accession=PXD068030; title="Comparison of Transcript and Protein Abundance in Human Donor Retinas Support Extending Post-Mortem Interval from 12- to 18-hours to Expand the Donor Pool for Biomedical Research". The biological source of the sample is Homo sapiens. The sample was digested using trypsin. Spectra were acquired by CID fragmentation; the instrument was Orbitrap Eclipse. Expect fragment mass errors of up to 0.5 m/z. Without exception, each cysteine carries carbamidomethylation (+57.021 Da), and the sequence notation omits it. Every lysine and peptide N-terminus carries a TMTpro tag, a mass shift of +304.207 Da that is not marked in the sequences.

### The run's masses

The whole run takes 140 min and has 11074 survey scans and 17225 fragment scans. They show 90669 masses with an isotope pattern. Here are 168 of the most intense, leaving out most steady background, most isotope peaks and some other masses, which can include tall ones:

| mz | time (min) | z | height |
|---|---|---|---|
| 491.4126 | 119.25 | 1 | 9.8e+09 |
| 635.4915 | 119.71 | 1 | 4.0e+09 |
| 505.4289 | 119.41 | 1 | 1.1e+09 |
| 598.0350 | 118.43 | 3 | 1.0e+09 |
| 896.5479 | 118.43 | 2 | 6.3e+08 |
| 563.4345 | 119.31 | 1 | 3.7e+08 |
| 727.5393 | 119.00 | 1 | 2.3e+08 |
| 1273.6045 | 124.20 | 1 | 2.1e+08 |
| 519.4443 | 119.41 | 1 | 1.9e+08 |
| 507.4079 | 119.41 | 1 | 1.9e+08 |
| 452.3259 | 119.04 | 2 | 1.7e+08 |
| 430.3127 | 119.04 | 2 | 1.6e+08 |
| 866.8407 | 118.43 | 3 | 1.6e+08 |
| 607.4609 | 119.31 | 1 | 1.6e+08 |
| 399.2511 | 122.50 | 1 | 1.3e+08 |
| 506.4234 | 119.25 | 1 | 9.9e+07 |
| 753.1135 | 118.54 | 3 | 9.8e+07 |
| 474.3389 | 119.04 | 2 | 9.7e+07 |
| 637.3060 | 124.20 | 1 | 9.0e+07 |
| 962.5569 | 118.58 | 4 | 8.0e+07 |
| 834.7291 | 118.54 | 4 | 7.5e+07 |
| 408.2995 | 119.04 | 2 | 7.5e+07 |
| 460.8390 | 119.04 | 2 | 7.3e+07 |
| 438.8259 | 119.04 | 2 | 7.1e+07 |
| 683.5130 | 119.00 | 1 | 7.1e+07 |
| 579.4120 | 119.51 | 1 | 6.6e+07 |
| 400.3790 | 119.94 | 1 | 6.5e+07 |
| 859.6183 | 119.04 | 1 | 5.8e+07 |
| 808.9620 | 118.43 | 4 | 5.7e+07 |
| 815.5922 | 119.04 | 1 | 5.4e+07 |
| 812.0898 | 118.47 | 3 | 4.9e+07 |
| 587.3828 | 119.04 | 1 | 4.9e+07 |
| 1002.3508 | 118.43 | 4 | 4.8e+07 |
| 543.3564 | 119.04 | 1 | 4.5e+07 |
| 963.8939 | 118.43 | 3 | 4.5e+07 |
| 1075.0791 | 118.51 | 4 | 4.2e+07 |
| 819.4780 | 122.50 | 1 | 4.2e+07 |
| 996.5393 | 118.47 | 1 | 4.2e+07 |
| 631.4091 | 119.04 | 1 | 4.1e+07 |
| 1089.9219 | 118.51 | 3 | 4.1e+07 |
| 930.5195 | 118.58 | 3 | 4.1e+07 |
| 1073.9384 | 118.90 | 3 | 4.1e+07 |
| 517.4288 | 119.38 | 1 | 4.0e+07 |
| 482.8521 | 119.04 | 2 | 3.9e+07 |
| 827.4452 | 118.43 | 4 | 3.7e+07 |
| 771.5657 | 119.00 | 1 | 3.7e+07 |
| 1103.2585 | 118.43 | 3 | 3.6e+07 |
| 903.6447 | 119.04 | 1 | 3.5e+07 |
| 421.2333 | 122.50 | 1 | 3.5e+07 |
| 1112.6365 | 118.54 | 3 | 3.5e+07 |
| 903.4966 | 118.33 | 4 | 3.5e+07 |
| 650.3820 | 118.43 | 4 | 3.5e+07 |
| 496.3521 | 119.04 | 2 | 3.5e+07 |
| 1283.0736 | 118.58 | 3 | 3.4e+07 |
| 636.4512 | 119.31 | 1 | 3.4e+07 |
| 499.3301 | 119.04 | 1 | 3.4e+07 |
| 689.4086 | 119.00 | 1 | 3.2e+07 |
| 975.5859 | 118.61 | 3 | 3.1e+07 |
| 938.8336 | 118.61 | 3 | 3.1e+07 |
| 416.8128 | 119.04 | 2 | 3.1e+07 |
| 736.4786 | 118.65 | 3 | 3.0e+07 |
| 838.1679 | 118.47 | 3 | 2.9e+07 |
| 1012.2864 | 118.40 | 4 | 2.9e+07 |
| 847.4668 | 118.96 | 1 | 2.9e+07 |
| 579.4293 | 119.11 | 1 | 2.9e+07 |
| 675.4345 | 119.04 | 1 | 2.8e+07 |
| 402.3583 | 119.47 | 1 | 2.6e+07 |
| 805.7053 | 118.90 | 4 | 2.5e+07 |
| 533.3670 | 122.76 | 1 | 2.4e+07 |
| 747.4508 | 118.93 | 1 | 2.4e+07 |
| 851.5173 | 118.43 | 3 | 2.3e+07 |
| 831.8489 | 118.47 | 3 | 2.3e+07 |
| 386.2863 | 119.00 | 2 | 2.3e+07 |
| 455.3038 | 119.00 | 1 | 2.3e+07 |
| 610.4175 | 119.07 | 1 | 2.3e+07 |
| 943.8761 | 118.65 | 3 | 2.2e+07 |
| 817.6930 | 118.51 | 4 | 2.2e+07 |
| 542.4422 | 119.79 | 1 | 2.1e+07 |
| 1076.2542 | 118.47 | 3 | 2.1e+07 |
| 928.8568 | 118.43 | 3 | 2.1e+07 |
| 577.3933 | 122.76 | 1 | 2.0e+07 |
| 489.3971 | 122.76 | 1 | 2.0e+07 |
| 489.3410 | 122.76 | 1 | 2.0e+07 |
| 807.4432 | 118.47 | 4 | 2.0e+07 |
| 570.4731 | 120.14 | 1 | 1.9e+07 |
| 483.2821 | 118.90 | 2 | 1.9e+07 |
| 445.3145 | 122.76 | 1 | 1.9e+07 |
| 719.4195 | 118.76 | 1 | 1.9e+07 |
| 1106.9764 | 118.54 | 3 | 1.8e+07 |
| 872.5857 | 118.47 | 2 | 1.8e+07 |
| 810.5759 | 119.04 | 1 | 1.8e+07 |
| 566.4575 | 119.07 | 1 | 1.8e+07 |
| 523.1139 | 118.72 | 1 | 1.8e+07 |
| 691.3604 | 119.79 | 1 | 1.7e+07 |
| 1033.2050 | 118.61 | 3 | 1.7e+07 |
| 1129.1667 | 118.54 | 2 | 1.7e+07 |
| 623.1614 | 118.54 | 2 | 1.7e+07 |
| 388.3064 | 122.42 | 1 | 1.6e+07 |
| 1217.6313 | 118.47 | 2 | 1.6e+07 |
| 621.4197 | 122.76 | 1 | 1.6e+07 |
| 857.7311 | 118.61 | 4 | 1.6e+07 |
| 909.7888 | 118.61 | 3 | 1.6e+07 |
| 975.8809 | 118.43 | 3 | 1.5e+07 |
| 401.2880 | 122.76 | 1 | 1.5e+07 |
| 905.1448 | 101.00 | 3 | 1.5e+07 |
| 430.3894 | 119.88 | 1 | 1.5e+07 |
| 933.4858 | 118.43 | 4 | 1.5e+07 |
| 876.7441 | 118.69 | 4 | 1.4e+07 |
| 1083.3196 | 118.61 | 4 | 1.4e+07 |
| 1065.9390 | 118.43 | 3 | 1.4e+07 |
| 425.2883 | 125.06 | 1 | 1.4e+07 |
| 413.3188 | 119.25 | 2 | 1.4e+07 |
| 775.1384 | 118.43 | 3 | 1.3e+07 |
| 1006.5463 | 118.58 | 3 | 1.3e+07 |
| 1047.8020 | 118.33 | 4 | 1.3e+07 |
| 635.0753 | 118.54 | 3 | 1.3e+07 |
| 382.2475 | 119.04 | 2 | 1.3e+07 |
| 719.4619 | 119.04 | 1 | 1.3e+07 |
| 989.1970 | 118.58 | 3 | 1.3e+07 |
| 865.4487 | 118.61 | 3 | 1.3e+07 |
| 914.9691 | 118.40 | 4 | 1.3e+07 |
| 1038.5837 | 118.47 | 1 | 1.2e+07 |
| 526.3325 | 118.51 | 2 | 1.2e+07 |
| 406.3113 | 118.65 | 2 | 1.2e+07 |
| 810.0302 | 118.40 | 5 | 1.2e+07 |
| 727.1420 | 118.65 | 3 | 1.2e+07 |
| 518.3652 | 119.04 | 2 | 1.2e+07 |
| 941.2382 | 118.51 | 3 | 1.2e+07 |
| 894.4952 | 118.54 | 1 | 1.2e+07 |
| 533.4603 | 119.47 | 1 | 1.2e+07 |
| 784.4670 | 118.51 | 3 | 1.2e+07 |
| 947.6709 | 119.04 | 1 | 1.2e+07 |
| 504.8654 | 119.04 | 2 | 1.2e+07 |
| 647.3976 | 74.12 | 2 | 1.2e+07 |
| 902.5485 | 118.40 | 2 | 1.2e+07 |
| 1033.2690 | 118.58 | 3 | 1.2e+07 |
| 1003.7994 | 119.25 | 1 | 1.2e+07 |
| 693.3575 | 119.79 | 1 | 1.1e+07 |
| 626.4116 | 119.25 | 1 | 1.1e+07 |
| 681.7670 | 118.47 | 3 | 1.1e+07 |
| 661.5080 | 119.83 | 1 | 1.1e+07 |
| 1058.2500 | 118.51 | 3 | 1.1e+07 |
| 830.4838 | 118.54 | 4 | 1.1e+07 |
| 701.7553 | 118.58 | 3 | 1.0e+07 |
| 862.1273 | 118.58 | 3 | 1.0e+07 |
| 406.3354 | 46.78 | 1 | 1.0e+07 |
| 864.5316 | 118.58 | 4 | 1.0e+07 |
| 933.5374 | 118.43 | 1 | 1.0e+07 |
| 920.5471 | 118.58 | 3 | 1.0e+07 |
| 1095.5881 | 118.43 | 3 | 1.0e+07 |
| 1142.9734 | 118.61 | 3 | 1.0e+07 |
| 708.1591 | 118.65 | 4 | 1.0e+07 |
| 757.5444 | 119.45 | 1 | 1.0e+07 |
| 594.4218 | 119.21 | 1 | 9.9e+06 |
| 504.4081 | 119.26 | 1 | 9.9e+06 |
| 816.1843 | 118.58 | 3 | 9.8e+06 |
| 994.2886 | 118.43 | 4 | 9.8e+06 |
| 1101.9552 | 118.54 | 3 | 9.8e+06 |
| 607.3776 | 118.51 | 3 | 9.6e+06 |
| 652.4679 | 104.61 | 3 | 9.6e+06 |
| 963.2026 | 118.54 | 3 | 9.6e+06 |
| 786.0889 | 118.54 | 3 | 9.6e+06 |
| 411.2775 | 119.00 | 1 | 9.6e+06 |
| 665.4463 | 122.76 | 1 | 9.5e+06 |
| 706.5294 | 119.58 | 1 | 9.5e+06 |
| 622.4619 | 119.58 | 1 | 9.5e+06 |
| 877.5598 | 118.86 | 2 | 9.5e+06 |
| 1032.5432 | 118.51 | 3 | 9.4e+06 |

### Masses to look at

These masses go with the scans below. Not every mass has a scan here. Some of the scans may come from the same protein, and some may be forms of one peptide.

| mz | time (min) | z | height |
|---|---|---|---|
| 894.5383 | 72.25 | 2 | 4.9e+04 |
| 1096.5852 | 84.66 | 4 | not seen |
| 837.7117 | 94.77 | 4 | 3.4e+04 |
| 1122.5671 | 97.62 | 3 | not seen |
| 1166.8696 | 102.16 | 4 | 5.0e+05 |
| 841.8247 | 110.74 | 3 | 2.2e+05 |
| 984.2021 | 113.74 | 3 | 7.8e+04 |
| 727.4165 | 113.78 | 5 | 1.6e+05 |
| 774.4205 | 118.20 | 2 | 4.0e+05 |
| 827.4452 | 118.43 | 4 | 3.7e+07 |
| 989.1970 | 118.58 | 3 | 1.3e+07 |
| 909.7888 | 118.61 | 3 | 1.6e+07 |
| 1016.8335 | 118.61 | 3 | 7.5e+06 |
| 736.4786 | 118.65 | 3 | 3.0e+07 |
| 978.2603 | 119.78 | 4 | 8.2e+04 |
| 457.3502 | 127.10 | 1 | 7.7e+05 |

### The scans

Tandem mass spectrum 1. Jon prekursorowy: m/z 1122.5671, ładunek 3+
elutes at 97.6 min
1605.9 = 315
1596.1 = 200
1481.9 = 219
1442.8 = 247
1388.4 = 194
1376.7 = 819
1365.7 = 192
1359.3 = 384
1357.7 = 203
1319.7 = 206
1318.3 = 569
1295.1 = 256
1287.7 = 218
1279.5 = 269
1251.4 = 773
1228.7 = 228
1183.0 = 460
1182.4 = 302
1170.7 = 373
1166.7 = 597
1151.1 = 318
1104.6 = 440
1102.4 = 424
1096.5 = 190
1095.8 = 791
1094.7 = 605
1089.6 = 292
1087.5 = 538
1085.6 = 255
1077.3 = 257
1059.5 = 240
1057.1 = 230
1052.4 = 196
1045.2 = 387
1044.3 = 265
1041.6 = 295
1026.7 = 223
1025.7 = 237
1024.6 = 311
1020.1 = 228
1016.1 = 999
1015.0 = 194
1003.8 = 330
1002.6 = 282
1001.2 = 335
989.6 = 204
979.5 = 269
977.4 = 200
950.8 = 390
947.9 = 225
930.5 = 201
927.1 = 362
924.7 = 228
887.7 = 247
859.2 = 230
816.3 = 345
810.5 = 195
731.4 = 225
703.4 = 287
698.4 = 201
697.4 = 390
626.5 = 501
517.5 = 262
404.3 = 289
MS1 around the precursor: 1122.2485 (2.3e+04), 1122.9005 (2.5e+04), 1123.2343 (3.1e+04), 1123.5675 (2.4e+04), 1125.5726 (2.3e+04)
Call: VLWLADCDVSDSSCSSLAATLLANHSLR
Certainty: 99%
From: Ribonuclease inhibitor (RNH1, P13489)
Annotation: b1 = 404.3 | y5 = 626.5 | y6 = 697.4 | y6+i = 698.4 | b3 = 703.4 | y7 = 810.5 | b5 = 887.7 | y26³⁺ = 950.8 | b6 = 1002.6 | y9 = 1024.6 | y9+i = 1025.7 | b16²⁺ = 1044.3 | y20²⁺ = 1045.2 | y10 = 1095.8 | y21²⁺ = 1102.4 | y11 = 1166.7 | y22²⁺ = 1183.0 | b9 = 1376.7 | y27²⁺ = 1481.9

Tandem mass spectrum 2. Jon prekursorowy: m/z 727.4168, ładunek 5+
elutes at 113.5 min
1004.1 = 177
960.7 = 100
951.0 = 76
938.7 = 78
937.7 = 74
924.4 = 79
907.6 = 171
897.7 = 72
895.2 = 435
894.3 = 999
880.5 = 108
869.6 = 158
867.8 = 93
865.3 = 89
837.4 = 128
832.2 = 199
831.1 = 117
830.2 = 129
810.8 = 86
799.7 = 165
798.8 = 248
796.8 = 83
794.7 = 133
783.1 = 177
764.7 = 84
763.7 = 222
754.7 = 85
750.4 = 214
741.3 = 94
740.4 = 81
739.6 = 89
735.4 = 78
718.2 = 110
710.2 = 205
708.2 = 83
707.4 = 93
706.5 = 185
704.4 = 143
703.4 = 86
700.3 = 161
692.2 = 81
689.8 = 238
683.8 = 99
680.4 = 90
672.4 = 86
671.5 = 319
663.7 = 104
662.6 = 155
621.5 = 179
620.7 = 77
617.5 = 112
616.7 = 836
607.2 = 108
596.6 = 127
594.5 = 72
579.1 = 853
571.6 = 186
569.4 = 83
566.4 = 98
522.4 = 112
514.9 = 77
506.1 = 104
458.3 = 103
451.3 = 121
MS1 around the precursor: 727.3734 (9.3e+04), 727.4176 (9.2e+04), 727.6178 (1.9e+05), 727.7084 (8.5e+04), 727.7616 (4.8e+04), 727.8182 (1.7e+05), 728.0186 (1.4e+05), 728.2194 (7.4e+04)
Call: LLSHCLLVTLAAHLPAEFTPAVHASLDK
Certainty: 99%
From: Hemoglobin subunit alpha (HBA1, P69905) (or a close relative)
Annotation: y1 = 451.3 | b5²⁺ = 458.3 | b6²⁺ = 514.9 | y2 = 566.4 | b7²⁺ = 571.6 | b14³⁺ = 616.7 | b9²⁺ = 671.5 | b11²⁺ = 763.7 | y5 = 837.4 | y14²⁺ = 894.3 | b5-H2O = 897.7 | b14²⁺ = 924.4

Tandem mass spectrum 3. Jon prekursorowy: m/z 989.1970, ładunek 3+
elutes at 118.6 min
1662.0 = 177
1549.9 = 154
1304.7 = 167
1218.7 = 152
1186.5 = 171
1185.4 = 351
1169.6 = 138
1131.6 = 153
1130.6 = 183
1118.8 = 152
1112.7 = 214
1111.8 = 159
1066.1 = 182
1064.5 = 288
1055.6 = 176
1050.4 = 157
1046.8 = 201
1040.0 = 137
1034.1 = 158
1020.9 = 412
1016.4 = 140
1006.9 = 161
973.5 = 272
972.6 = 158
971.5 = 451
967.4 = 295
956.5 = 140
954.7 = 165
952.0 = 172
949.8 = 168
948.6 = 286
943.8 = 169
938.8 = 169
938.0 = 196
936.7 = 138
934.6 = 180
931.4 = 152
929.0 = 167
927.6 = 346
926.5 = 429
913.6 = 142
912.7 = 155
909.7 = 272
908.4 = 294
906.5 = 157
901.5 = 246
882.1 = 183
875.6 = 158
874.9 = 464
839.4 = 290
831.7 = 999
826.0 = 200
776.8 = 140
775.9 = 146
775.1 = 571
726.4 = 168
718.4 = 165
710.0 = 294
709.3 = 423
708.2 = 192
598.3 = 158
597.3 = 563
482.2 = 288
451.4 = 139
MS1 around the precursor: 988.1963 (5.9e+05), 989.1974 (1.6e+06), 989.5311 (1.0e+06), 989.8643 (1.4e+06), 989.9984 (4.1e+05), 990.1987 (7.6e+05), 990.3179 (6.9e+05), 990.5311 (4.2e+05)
Call: DLVILLYETALLSSGFSLEDPQTH
Certainty: 90%
From: Heat shock protein HSP 90-alpha (HSP90AA1, P07900)
Annotation: y4 = 482.2 | y5 = 597.3 | y5+i = 598.3 | y13²⁺ = 709.3 | y6 = 726.4 | b11²⁺ = 775.1 | b12²⁺ = 831.7 | y7 = 839.4 | b13²⁺ = 874.9 | y8-H2O = 908.4 | b14-H2O²⁺ = 909.7 | y8 = 926.5 | b6 = 971.5 | b6+i = 972.6 | b16²⁺ = 1020.9 | y10 = 1130.6 | y10+i = 1131.6 | b19²⁺ = 1185.4 | y12 = 1304.7 | b12 = 1662.0

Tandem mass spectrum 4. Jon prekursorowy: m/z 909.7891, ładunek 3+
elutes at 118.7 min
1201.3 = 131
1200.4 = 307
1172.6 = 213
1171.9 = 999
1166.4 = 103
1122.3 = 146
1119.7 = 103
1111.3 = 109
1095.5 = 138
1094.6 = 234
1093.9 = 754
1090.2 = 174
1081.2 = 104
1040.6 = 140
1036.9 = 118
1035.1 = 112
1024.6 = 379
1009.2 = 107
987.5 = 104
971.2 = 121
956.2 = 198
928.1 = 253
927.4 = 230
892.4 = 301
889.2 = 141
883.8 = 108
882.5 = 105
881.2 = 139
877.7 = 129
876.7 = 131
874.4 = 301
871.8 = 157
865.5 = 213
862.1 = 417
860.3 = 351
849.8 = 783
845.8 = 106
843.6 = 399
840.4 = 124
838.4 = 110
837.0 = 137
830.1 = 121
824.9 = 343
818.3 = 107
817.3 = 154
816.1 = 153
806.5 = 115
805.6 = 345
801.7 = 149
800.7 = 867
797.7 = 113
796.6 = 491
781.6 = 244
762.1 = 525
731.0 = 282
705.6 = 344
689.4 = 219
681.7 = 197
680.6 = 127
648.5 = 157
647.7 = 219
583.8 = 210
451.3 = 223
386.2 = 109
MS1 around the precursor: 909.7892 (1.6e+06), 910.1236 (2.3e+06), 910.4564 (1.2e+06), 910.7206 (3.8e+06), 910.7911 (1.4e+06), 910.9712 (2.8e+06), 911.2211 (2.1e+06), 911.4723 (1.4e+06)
Call: AFMEALQAGADISMIGQFGVGFY
Certainty: 90%
From: Heat shock protein HSP 90-alpha (HSP90AA1, P07900) (or a close relative)
Annotation: y3 = 386.2 | y6 = 689.4 | b11²⁺ = 705.6 | b12²⁺ = 762.1 | b13-H2O²⁺ = 796.6 | b13²⁺ = 805.6 | y7 = 817.3 | b14-H2O²⁺ = 862.1 | y8 = 874.4 | b15²⁺ = 927.4 | b16²⁺ = 956.2 | y9 = 987.5 | b18²⁺ = 1093.9 | b19²⁺ = 1122.3 | b8 = 1166.4 | b20²⁺ = 1171.9 | b21²⁺ = 1200.4

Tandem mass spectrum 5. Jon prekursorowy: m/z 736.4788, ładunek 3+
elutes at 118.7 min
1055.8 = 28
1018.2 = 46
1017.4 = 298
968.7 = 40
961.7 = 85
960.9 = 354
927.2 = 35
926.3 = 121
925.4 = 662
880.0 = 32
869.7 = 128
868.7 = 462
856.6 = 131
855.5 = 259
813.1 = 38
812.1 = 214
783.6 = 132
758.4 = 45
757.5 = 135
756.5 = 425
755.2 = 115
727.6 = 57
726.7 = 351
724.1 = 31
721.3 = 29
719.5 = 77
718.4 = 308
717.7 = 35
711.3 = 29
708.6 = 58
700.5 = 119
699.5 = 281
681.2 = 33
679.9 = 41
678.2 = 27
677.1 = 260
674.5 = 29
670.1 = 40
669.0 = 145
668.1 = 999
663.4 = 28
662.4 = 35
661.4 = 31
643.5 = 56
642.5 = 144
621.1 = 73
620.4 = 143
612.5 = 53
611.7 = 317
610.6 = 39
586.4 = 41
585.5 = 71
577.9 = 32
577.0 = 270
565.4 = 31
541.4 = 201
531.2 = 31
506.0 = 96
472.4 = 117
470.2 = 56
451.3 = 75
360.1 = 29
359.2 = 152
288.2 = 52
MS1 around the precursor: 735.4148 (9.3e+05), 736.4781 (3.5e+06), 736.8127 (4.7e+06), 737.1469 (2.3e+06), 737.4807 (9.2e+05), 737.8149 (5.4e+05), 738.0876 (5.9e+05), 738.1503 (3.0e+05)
Call: VVPILLAAASLVGGGLIALR
Certainty: 90%
From: Synaptic vesicle glycoprotein 2B (SV2B, Q7L1I2)
Annotation: y2 = 288.2 | y3 = 359.2 | y3+i = 360.1 | y4 = 472.4 | b7²⁺ = 506.0 | b8²⁺ = 541.4 | b9²⁺ = 577.0 | y5 = 585.5 | b10-H2O²⁺ = 611.7 | b10²⁺ = 620.4 | y6 = 642.5 | y6+i = 643.5 | b11-H2O²⁺ = 668.1 | b11²⁺ = 677.1 | y7 = 699.5 | y7+i = 700.5 | b12²⁺ = 726.7 | b13²⁺ = 755.2 | y8 = 756.5 | y8+i = 757.5 | b14²⁺ = 783.6 | b15²⁺ = 812.1 | y9 = 855.5 | y9+i = 856.6 | b16²⁺ = 868.7 | b17²⁺ = 925.4 | b18²⁺ = 960.9 | y10 = 968.7 | b19²⁺ = 1017.4 | y11 = 1055.8

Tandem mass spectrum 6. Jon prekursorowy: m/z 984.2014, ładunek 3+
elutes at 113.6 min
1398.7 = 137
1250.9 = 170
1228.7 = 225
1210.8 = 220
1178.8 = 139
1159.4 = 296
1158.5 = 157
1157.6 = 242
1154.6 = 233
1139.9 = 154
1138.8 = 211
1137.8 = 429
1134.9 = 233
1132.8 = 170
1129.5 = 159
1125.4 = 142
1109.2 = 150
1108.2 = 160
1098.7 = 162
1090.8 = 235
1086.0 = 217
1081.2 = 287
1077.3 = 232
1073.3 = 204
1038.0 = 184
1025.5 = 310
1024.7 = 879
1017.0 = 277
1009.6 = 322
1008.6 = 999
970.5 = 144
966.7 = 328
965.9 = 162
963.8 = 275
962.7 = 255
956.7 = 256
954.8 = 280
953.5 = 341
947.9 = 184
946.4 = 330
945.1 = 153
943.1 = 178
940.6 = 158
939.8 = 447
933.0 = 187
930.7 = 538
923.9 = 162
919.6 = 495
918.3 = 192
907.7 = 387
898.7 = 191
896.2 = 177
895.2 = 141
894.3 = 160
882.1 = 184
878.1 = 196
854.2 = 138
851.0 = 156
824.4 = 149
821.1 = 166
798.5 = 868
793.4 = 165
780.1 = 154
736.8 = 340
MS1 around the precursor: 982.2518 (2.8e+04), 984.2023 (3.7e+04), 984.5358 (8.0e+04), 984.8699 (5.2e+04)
Call: VASVYEAPGFFLDLEPIPGALDAVR
Certainty: 90%
From: 5'(3')-deoxyribonucleotidase, cytosolic type (NT5C, Q8TCD5)
Annotation: b12²⁺ = 793.4 | y8 = 798.5 | b5 = 824.4 | b13²⁺ = 851.0 | b14²⁺ = 907.7 | b6 = 953.5 | y10 = 1008.6 | y10+i = 1009.6 | b7 = 1024.7 | b7+i = 1025.5 | b17²⁺ = 1077.3 | y11 = 1137.8 | y11+i = 1138.8 | b9 = 1178.8 | y12 = 1250.9

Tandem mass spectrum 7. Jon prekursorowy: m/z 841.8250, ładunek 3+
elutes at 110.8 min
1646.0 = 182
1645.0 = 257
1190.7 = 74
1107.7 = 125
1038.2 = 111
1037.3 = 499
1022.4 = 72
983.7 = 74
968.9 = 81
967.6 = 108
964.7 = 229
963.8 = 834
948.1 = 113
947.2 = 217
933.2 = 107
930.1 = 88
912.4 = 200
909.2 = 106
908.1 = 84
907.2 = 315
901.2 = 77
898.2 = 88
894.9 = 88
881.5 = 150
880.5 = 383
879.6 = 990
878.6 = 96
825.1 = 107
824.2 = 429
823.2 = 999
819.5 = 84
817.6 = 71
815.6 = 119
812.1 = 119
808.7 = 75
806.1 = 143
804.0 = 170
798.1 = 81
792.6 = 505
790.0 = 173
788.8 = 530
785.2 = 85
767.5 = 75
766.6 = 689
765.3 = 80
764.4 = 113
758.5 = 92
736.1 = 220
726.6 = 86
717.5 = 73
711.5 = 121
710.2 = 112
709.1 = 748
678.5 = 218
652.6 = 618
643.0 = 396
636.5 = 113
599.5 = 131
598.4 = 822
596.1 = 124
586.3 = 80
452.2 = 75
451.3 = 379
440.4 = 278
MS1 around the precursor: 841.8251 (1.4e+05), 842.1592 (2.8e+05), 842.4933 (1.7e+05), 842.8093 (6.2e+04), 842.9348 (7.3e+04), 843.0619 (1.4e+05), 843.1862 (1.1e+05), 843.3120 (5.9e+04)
Call: ELGLTEQDIIDLPALFK
Certainty: 99%
From: Protein-arginine deiminase type-2 (PADI2, Q9Y2J8)
Annotation: y5²⁺ = 440.4 | y1 = 451.3 | y1+i = 452.2 | b3-H2O = 586.3 | b8²⁺ = 596.1 | y2 = 598.4 | y2+i = 599.5 | b9²⁺ = 652.6 | b10²⁺ = 709.1 | y3 = 711.5 | b4 = 717.5 | y4-H2O = 764.4 | b11²⁺ = 766.6 | y11²⁺ = 788.8 | b12²⁺ = 823.2 | y5 = 879.6 | y5+i = 880.5 | b14-H2O²⁺ = 898.2 | b14²⁺ = 907.2 | b15²⁺ = 963.8 | b16²⁺ = 1037.3 | y7 = 1107.7 | b8 = 1190.7 | b12 = 1645.0 | b12+i = 1646.0

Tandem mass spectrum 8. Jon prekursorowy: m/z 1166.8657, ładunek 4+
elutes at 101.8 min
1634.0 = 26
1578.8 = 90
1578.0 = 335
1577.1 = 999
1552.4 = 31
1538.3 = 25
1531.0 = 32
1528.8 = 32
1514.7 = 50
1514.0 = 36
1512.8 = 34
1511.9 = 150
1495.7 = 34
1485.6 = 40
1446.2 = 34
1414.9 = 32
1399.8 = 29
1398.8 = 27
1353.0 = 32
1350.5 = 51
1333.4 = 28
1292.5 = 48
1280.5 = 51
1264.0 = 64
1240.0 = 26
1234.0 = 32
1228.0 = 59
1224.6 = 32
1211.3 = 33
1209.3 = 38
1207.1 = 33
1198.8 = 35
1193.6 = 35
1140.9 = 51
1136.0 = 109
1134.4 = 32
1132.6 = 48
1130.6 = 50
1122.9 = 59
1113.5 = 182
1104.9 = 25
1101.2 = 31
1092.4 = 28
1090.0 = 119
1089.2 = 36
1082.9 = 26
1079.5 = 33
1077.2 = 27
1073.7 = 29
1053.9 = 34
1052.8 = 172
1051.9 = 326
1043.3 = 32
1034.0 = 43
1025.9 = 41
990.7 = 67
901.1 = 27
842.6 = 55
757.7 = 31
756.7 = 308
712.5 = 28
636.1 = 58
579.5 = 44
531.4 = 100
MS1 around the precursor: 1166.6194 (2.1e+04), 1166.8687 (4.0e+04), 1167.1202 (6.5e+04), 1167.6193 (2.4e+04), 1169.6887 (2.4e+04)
Call: IIPTLEEGLQLPSPTATSQLPLESDAVECLN[Deamidated]YQHYK
Certainty: 35%
Competing matches: IIPTLEEGLQLPSPTATSQLPLESDAVECLNYQ[Deamidated]HYK 35%
The doubt is over which residue is modified.
From: Heterogeneous nuclear ribonucleoprotein K (HNRNPK, P61978), if the peptide is right
Annotation, taking the likeliest candidate: b2 = 531.4 | b11²⁺ = 756.7 | b5 = 842.6 | y25³⁺ = 1051.9 | b18²⁺ = 1077.2 | y26³⁺ = 1090.0 | y16²⁺ = 1136.0 | b10 = 1398.8 | b10+i = 1399.8 | b11 = 1511.9 | b11+i = 1512.8 | y24²⁺ = 1528.8 | y25²⁺ = 1577.1 | y26²⁺ = 1634.0

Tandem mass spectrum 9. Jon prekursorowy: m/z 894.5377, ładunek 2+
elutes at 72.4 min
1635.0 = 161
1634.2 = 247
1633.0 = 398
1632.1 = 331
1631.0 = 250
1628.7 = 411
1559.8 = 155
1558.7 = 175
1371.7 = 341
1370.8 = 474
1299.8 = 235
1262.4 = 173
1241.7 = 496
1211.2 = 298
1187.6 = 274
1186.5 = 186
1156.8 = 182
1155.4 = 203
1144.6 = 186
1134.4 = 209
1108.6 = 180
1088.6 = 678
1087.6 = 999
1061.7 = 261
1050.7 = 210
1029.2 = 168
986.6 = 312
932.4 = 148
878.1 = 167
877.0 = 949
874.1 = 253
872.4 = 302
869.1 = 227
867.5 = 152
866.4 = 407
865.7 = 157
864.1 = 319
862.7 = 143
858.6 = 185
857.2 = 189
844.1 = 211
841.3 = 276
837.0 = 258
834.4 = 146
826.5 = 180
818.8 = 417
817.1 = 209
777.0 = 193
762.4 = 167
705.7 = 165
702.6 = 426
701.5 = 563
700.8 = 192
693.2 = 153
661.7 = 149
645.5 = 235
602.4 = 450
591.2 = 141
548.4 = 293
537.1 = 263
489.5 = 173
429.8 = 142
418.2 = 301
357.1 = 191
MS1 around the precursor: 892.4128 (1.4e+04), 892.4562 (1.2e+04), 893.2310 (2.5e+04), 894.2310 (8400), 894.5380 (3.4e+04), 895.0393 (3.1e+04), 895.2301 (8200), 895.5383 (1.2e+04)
Call: LALVTGASGGIGAAVAR
Certainty: 90%
From: Dehydrogenase/reductase SDR family member 11 (DHRS11, Q6UWP2)
Annotation: b1 = 418.2 | y10²⁺ = 429.8 | b3 = 602.4 | b4 = 701.5 | y12 = 986.6 | y13 = 1087.6 | y13+i = 1088.6 | y14 = 1186.5 | y15 = 1299.8 | y16 = 1370.8 | y16+i = 1371.7

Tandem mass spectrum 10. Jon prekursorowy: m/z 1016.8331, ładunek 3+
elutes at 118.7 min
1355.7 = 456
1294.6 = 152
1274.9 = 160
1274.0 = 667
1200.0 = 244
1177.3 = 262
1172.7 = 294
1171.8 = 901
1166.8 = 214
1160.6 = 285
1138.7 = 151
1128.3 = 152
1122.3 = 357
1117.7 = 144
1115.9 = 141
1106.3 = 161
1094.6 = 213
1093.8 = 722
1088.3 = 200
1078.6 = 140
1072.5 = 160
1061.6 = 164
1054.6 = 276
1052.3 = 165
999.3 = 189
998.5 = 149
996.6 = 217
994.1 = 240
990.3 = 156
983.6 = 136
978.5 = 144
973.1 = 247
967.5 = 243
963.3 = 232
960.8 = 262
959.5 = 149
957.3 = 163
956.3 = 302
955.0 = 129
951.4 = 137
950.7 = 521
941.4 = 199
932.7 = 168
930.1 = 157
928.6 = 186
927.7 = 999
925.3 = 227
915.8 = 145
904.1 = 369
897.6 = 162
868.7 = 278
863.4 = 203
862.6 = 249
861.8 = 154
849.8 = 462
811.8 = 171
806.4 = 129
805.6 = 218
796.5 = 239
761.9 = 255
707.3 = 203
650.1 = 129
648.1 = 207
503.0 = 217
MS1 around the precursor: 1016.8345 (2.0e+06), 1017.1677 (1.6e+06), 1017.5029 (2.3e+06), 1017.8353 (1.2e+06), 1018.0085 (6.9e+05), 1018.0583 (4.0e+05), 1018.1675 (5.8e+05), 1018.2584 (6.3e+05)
Relative to scan 4, the neutral mass is about 321.13 Da heavier. The two peak together, so the shorter may have broken off the longer in the ion source. The peaks in common include scan 4's b8, b13²⁺, b15²⁺, b16²⁺, b18²⁺, b19²⁺, b20²⁺ and b21²⁺. Shifted by that mass: scan 4's y3 to 707.3 (y6 here).
Call: AFMEALQAGADISMIGQFGVGFYSAY
Certainty: 90%
From: Heat shock protein HSP 90-alpha (HSP90AA1, P07900) (or a close relative)
Annotation: y4 = 503.0 | y5 = 650.1 | y6 = 707.3 | b13²⁺ = 805.6 | b15²⁺ = 927.7 | b16²⁺ = 956.3 | b6 = 967.5 | b7-NH3 = 1078.6 | b18²⁺ = 1093.8 | b19²⁺ = 1122.3 | b8 = 1166.8 | b20²⁺ = 1171.8 | b21²⁺ = 1200.0 | b22²⁺ = 1274.0 | b10 = 1294.6

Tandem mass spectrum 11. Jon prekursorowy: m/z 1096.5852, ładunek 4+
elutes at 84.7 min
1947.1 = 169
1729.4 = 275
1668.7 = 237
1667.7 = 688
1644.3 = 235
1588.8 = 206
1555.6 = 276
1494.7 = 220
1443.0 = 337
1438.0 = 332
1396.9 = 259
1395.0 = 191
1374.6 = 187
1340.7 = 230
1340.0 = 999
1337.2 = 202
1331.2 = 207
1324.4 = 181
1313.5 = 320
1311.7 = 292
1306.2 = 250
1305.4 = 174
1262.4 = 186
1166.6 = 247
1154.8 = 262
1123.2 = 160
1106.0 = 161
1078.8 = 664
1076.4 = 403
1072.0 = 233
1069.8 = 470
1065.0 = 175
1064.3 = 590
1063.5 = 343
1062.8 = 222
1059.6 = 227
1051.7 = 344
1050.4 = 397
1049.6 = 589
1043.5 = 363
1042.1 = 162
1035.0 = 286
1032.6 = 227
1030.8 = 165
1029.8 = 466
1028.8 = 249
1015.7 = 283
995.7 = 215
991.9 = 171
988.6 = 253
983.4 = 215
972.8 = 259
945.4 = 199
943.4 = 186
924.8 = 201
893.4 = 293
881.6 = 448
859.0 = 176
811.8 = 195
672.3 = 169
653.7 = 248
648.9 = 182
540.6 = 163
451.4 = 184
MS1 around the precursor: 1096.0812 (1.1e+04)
Call: GWVLGPNNYYSFASQQQKPEDTTIPSTELAK as its M+1 isotope
Certainty: 30%
Competing matches: GWVLGPN[Deamidated]NYYSFASQQQKPEDTTIPSTELAK 15%; GWVLGPNN[Deamidated]YYSFASQQQKPEDTTIPSTELAK 10%
From: 26S proteasome non-ATPase regulatory subunit 8 (PSMD8, P48556), if the peptide is right
Annotation, taking the likeliest candidate: y1 = 451.4 | y20³⁺ = 943.4 | b7 = 1028.8 | y7-NH3 = 1032.6 | y7 = 1049.6 | y14²⁺ = 1069.8 | b17²⁺ = 1123.2 | y18²⁺ = 1305.4 | y19²⁺ = 1340.7 | b11 = 1555.6 | b24²⁺ = 1667.7

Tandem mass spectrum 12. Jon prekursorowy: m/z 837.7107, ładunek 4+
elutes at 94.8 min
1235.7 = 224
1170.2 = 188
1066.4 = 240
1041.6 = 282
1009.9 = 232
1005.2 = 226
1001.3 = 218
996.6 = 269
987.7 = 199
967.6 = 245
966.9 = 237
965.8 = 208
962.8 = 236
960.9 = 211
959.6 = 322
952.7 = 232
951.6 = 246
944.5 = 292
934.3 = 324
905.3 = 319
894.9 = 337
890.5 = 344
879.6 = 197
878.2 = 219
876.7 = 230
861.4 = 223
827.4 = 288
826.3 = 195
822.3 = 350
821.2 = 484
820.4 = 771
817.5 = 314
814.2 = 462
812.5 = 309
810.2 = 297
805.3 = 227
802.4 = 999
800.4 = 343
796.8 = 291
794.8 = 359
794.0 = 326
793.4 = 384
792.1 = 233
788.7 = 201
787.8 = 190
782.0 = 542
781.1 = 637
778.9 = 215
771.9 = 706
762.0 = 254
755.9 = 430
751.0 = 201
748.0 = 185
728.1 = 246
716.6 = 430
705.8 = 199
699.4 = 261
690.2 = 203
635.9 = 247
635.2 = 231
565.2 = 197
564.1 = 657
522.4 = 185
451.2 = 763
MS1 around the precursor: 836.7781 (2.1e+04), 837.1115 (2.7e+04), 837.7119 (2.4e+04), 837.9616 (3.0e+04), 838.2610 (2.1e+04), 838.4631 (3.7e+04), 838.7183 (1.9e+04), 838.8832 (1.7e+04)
Call: DMETIGFAVYEVPPELVGQPAVHLK
Certainty: 90%
From: Calpain-1 catalytic subunit (CAPN1, P07384)
Annotation: y1 = 451.2 | y2 = 564.1 | y2+i = 565.2 | y11²⁺ = 748.0 | b4 = 781.1 | y12²⁺ = 796.8 | y4 = 800.4 | y14²⁺ = 894.9 | y9-NH3 = 1235.7

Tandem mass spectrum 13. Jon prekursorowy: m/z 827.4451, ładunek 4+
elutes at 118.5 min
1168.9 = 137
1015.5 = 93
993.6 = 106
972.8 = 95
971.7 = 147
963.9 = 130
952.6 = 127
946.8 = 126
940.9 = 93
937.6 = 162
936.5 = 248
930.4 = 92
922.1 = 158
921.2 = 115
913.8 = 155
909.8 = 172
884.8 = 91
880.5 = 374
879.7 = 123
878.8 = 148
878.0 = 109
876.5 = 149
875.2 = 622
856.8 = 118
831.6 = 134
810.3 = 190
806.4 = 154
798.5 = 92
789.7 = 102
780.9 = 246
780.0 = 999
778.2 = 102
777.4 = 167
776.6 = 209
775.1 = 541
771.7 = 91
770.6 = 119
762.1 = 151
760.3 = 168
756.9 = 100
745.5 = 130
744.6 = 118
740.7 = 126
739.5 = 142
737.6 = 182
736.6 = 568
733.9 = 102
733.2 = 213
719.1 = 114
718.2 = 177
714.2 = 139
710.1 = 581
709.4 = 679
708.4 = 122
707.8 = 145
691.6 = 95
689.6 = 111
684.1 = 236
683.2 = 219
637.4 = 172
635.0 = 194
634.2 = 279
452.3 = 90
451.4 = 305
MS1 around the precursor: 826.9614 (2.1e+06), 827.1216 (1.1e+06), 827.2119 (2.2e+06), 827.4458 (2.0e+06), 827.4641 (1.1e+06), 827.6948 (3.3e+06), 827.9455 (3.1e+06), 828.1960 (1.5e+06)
Against scan 3, this peptide measures about 341.18 Da heavier. Recurring here: scan 3's b6, b11²⁺ and b13²⁺.
Call: DLVILLYETALLSSGFSLEDPQTHANR
Certainty: 90%
From: Heat shock protein HSP 90-alpha (HSP90AA1, P07900)
Annotation: y13²⁺ = 736.6 | b4 = 745.5 | b11²⁺ = 775.1 | y14²⁺ = 780.0 | b13²⁺ = 875.2 | y17²⁺ = 936.5 | b6 = 971.7 | b6+i = 972.8 | y21²⁺ = 1168.9

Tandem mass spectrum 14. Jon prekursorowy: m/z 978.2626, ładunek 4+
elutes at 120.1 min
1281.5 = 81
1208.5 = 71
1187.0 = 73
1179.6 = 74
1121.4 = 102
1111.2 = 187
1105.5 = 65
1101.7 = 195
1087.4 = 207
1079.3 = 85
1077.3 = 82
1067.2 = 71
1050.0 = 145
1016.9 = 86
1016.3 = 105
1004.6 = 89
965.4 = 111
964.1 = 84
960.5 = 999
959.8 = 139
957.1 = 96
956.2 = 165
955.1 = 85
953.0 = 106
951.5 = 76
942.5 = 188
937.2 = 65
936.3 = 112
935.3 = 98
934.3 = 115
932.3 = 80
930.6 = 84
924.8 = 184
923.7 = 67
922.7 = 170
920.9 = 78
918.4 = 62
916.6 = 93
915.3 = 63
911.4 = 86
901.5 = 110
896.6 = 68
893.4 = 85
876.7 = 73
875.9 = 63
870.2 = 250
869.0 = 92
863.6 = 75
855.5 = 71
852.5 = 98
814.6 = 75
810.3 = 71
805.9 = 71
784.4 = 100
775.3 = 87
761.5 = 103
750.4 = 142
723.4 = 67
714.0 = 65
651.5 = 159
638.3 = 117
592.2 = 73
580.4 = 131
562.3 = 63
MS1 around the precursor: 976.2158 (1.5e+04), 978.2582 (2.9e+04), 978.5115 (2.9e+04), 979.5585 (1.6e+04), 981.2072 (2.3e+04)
Call: AFM[Oxidation]EALQAGADISMIGQFGVGFYSAYLVAEK as its M+1 isotope
Certainty: 55%
Competing matches: AFMEALQAGADISM[Oxidation]IGQFGVGFYSAYLVAEK as its M+1 isotope 5%
The doubt is over which residue is modified.
From: Heat shock protein HSP 90-alpha (HSP90AA1, P07900) (or a close relative), if the peptide is right
Annotation, taking the likeliest candidate: y2-H2O = 562.3 | y2 = 580.4 | y3 = 651.5 | y4 = 750.4 | y5 = 863.6 | b5 = 870.2 | b16-H2O²⁺ = 955.1 | b16²⁺ = 964.1 | b6-H2O = 965.4 | y17²⁺ = 1077.3 | b18²⁺ = 1101.7 | b20²⁺ = 1179.6 | b22²⁺ = 1281.5

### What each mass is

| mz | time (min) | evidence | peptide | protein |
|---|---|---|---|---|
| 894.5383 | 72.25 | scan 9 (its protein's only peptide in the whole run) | LALVTGASGGIGAAVAR | DHRS11 (rests on one peptide) |
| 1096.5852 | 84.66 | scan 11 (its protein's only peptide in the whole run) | GWVLGPNNYYSFASQQQKPEDTTIPSTELAK as its M+1 isotope (only a guess) | PSMD8, if the peptide is right (rests on one peptide) |
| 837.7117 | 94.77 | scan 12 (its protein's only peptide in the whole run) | DMETIGFAVYEVPPELVGQPAVHLK | CAPN1 (rests on one peptide) |
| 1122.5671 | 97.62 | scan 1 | VLWLADCDVSDSSCSSLAATLLANHSLR | RNH1 |
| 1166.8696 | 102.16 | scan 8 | IIPTLEEGLQLPSPTATSQLPLESDAVECLN[Deamidated]YQHYK (only a guess) | HNRNPK, if the peptide is right |
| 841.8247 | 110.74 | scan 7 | ELGLTEQDIIDLPALFK | PADI2 |
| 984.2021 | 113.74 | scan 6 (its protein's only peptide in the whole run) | VASVYEAPGFFLDLEPIPGALDAVR | NT5C (rests on one peptide) |
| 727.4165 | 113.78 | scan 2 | LLSHCLLVTLAAHLPAEFTPAVHASLDK | HBA1 (or a close relative) |
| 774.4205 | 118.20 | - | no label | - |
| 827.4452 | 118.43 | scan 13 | DLVILLYETALLSSGFSLEDPQTHANR | HSP90AA1 |
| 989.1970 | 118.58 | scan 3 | DLVILLYETALLSSGFSLEDPQTH | HSP90AA1 |
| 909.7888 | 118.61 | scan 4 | AFMEALQAGADISMIGQFGVGFY | HSP90AA1 (or a close relative) |
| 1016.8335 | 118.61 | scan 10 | AFMEALQAGADISMIGQFGVGFYSAY | HSP90AA1 (or a close relative) |
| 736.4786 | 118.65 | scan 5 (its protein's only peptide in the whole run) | VVPILLAAASLVGGGLIALR | SV2B (rests on one peptide) |
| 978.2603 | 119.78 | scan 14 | AFM[Oxidation]EALQAGADISMIGQFGVGFYSAYLVAEK as its M+1 isotope (uncertain) | HSP90AA1 (or a close relative), if the peptide is right |
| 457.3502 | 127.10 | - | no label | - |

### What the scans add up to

- Scans 3, 4, 10 and 13: 4 peptides of Heat shock protein HSP 90-alpha (HSP90AA1, P07900). These scans cover residues 117-142 and 661-687 of its 732 residues. 2 of the peptides could also come from a close relative. Scan 14 may belong here too.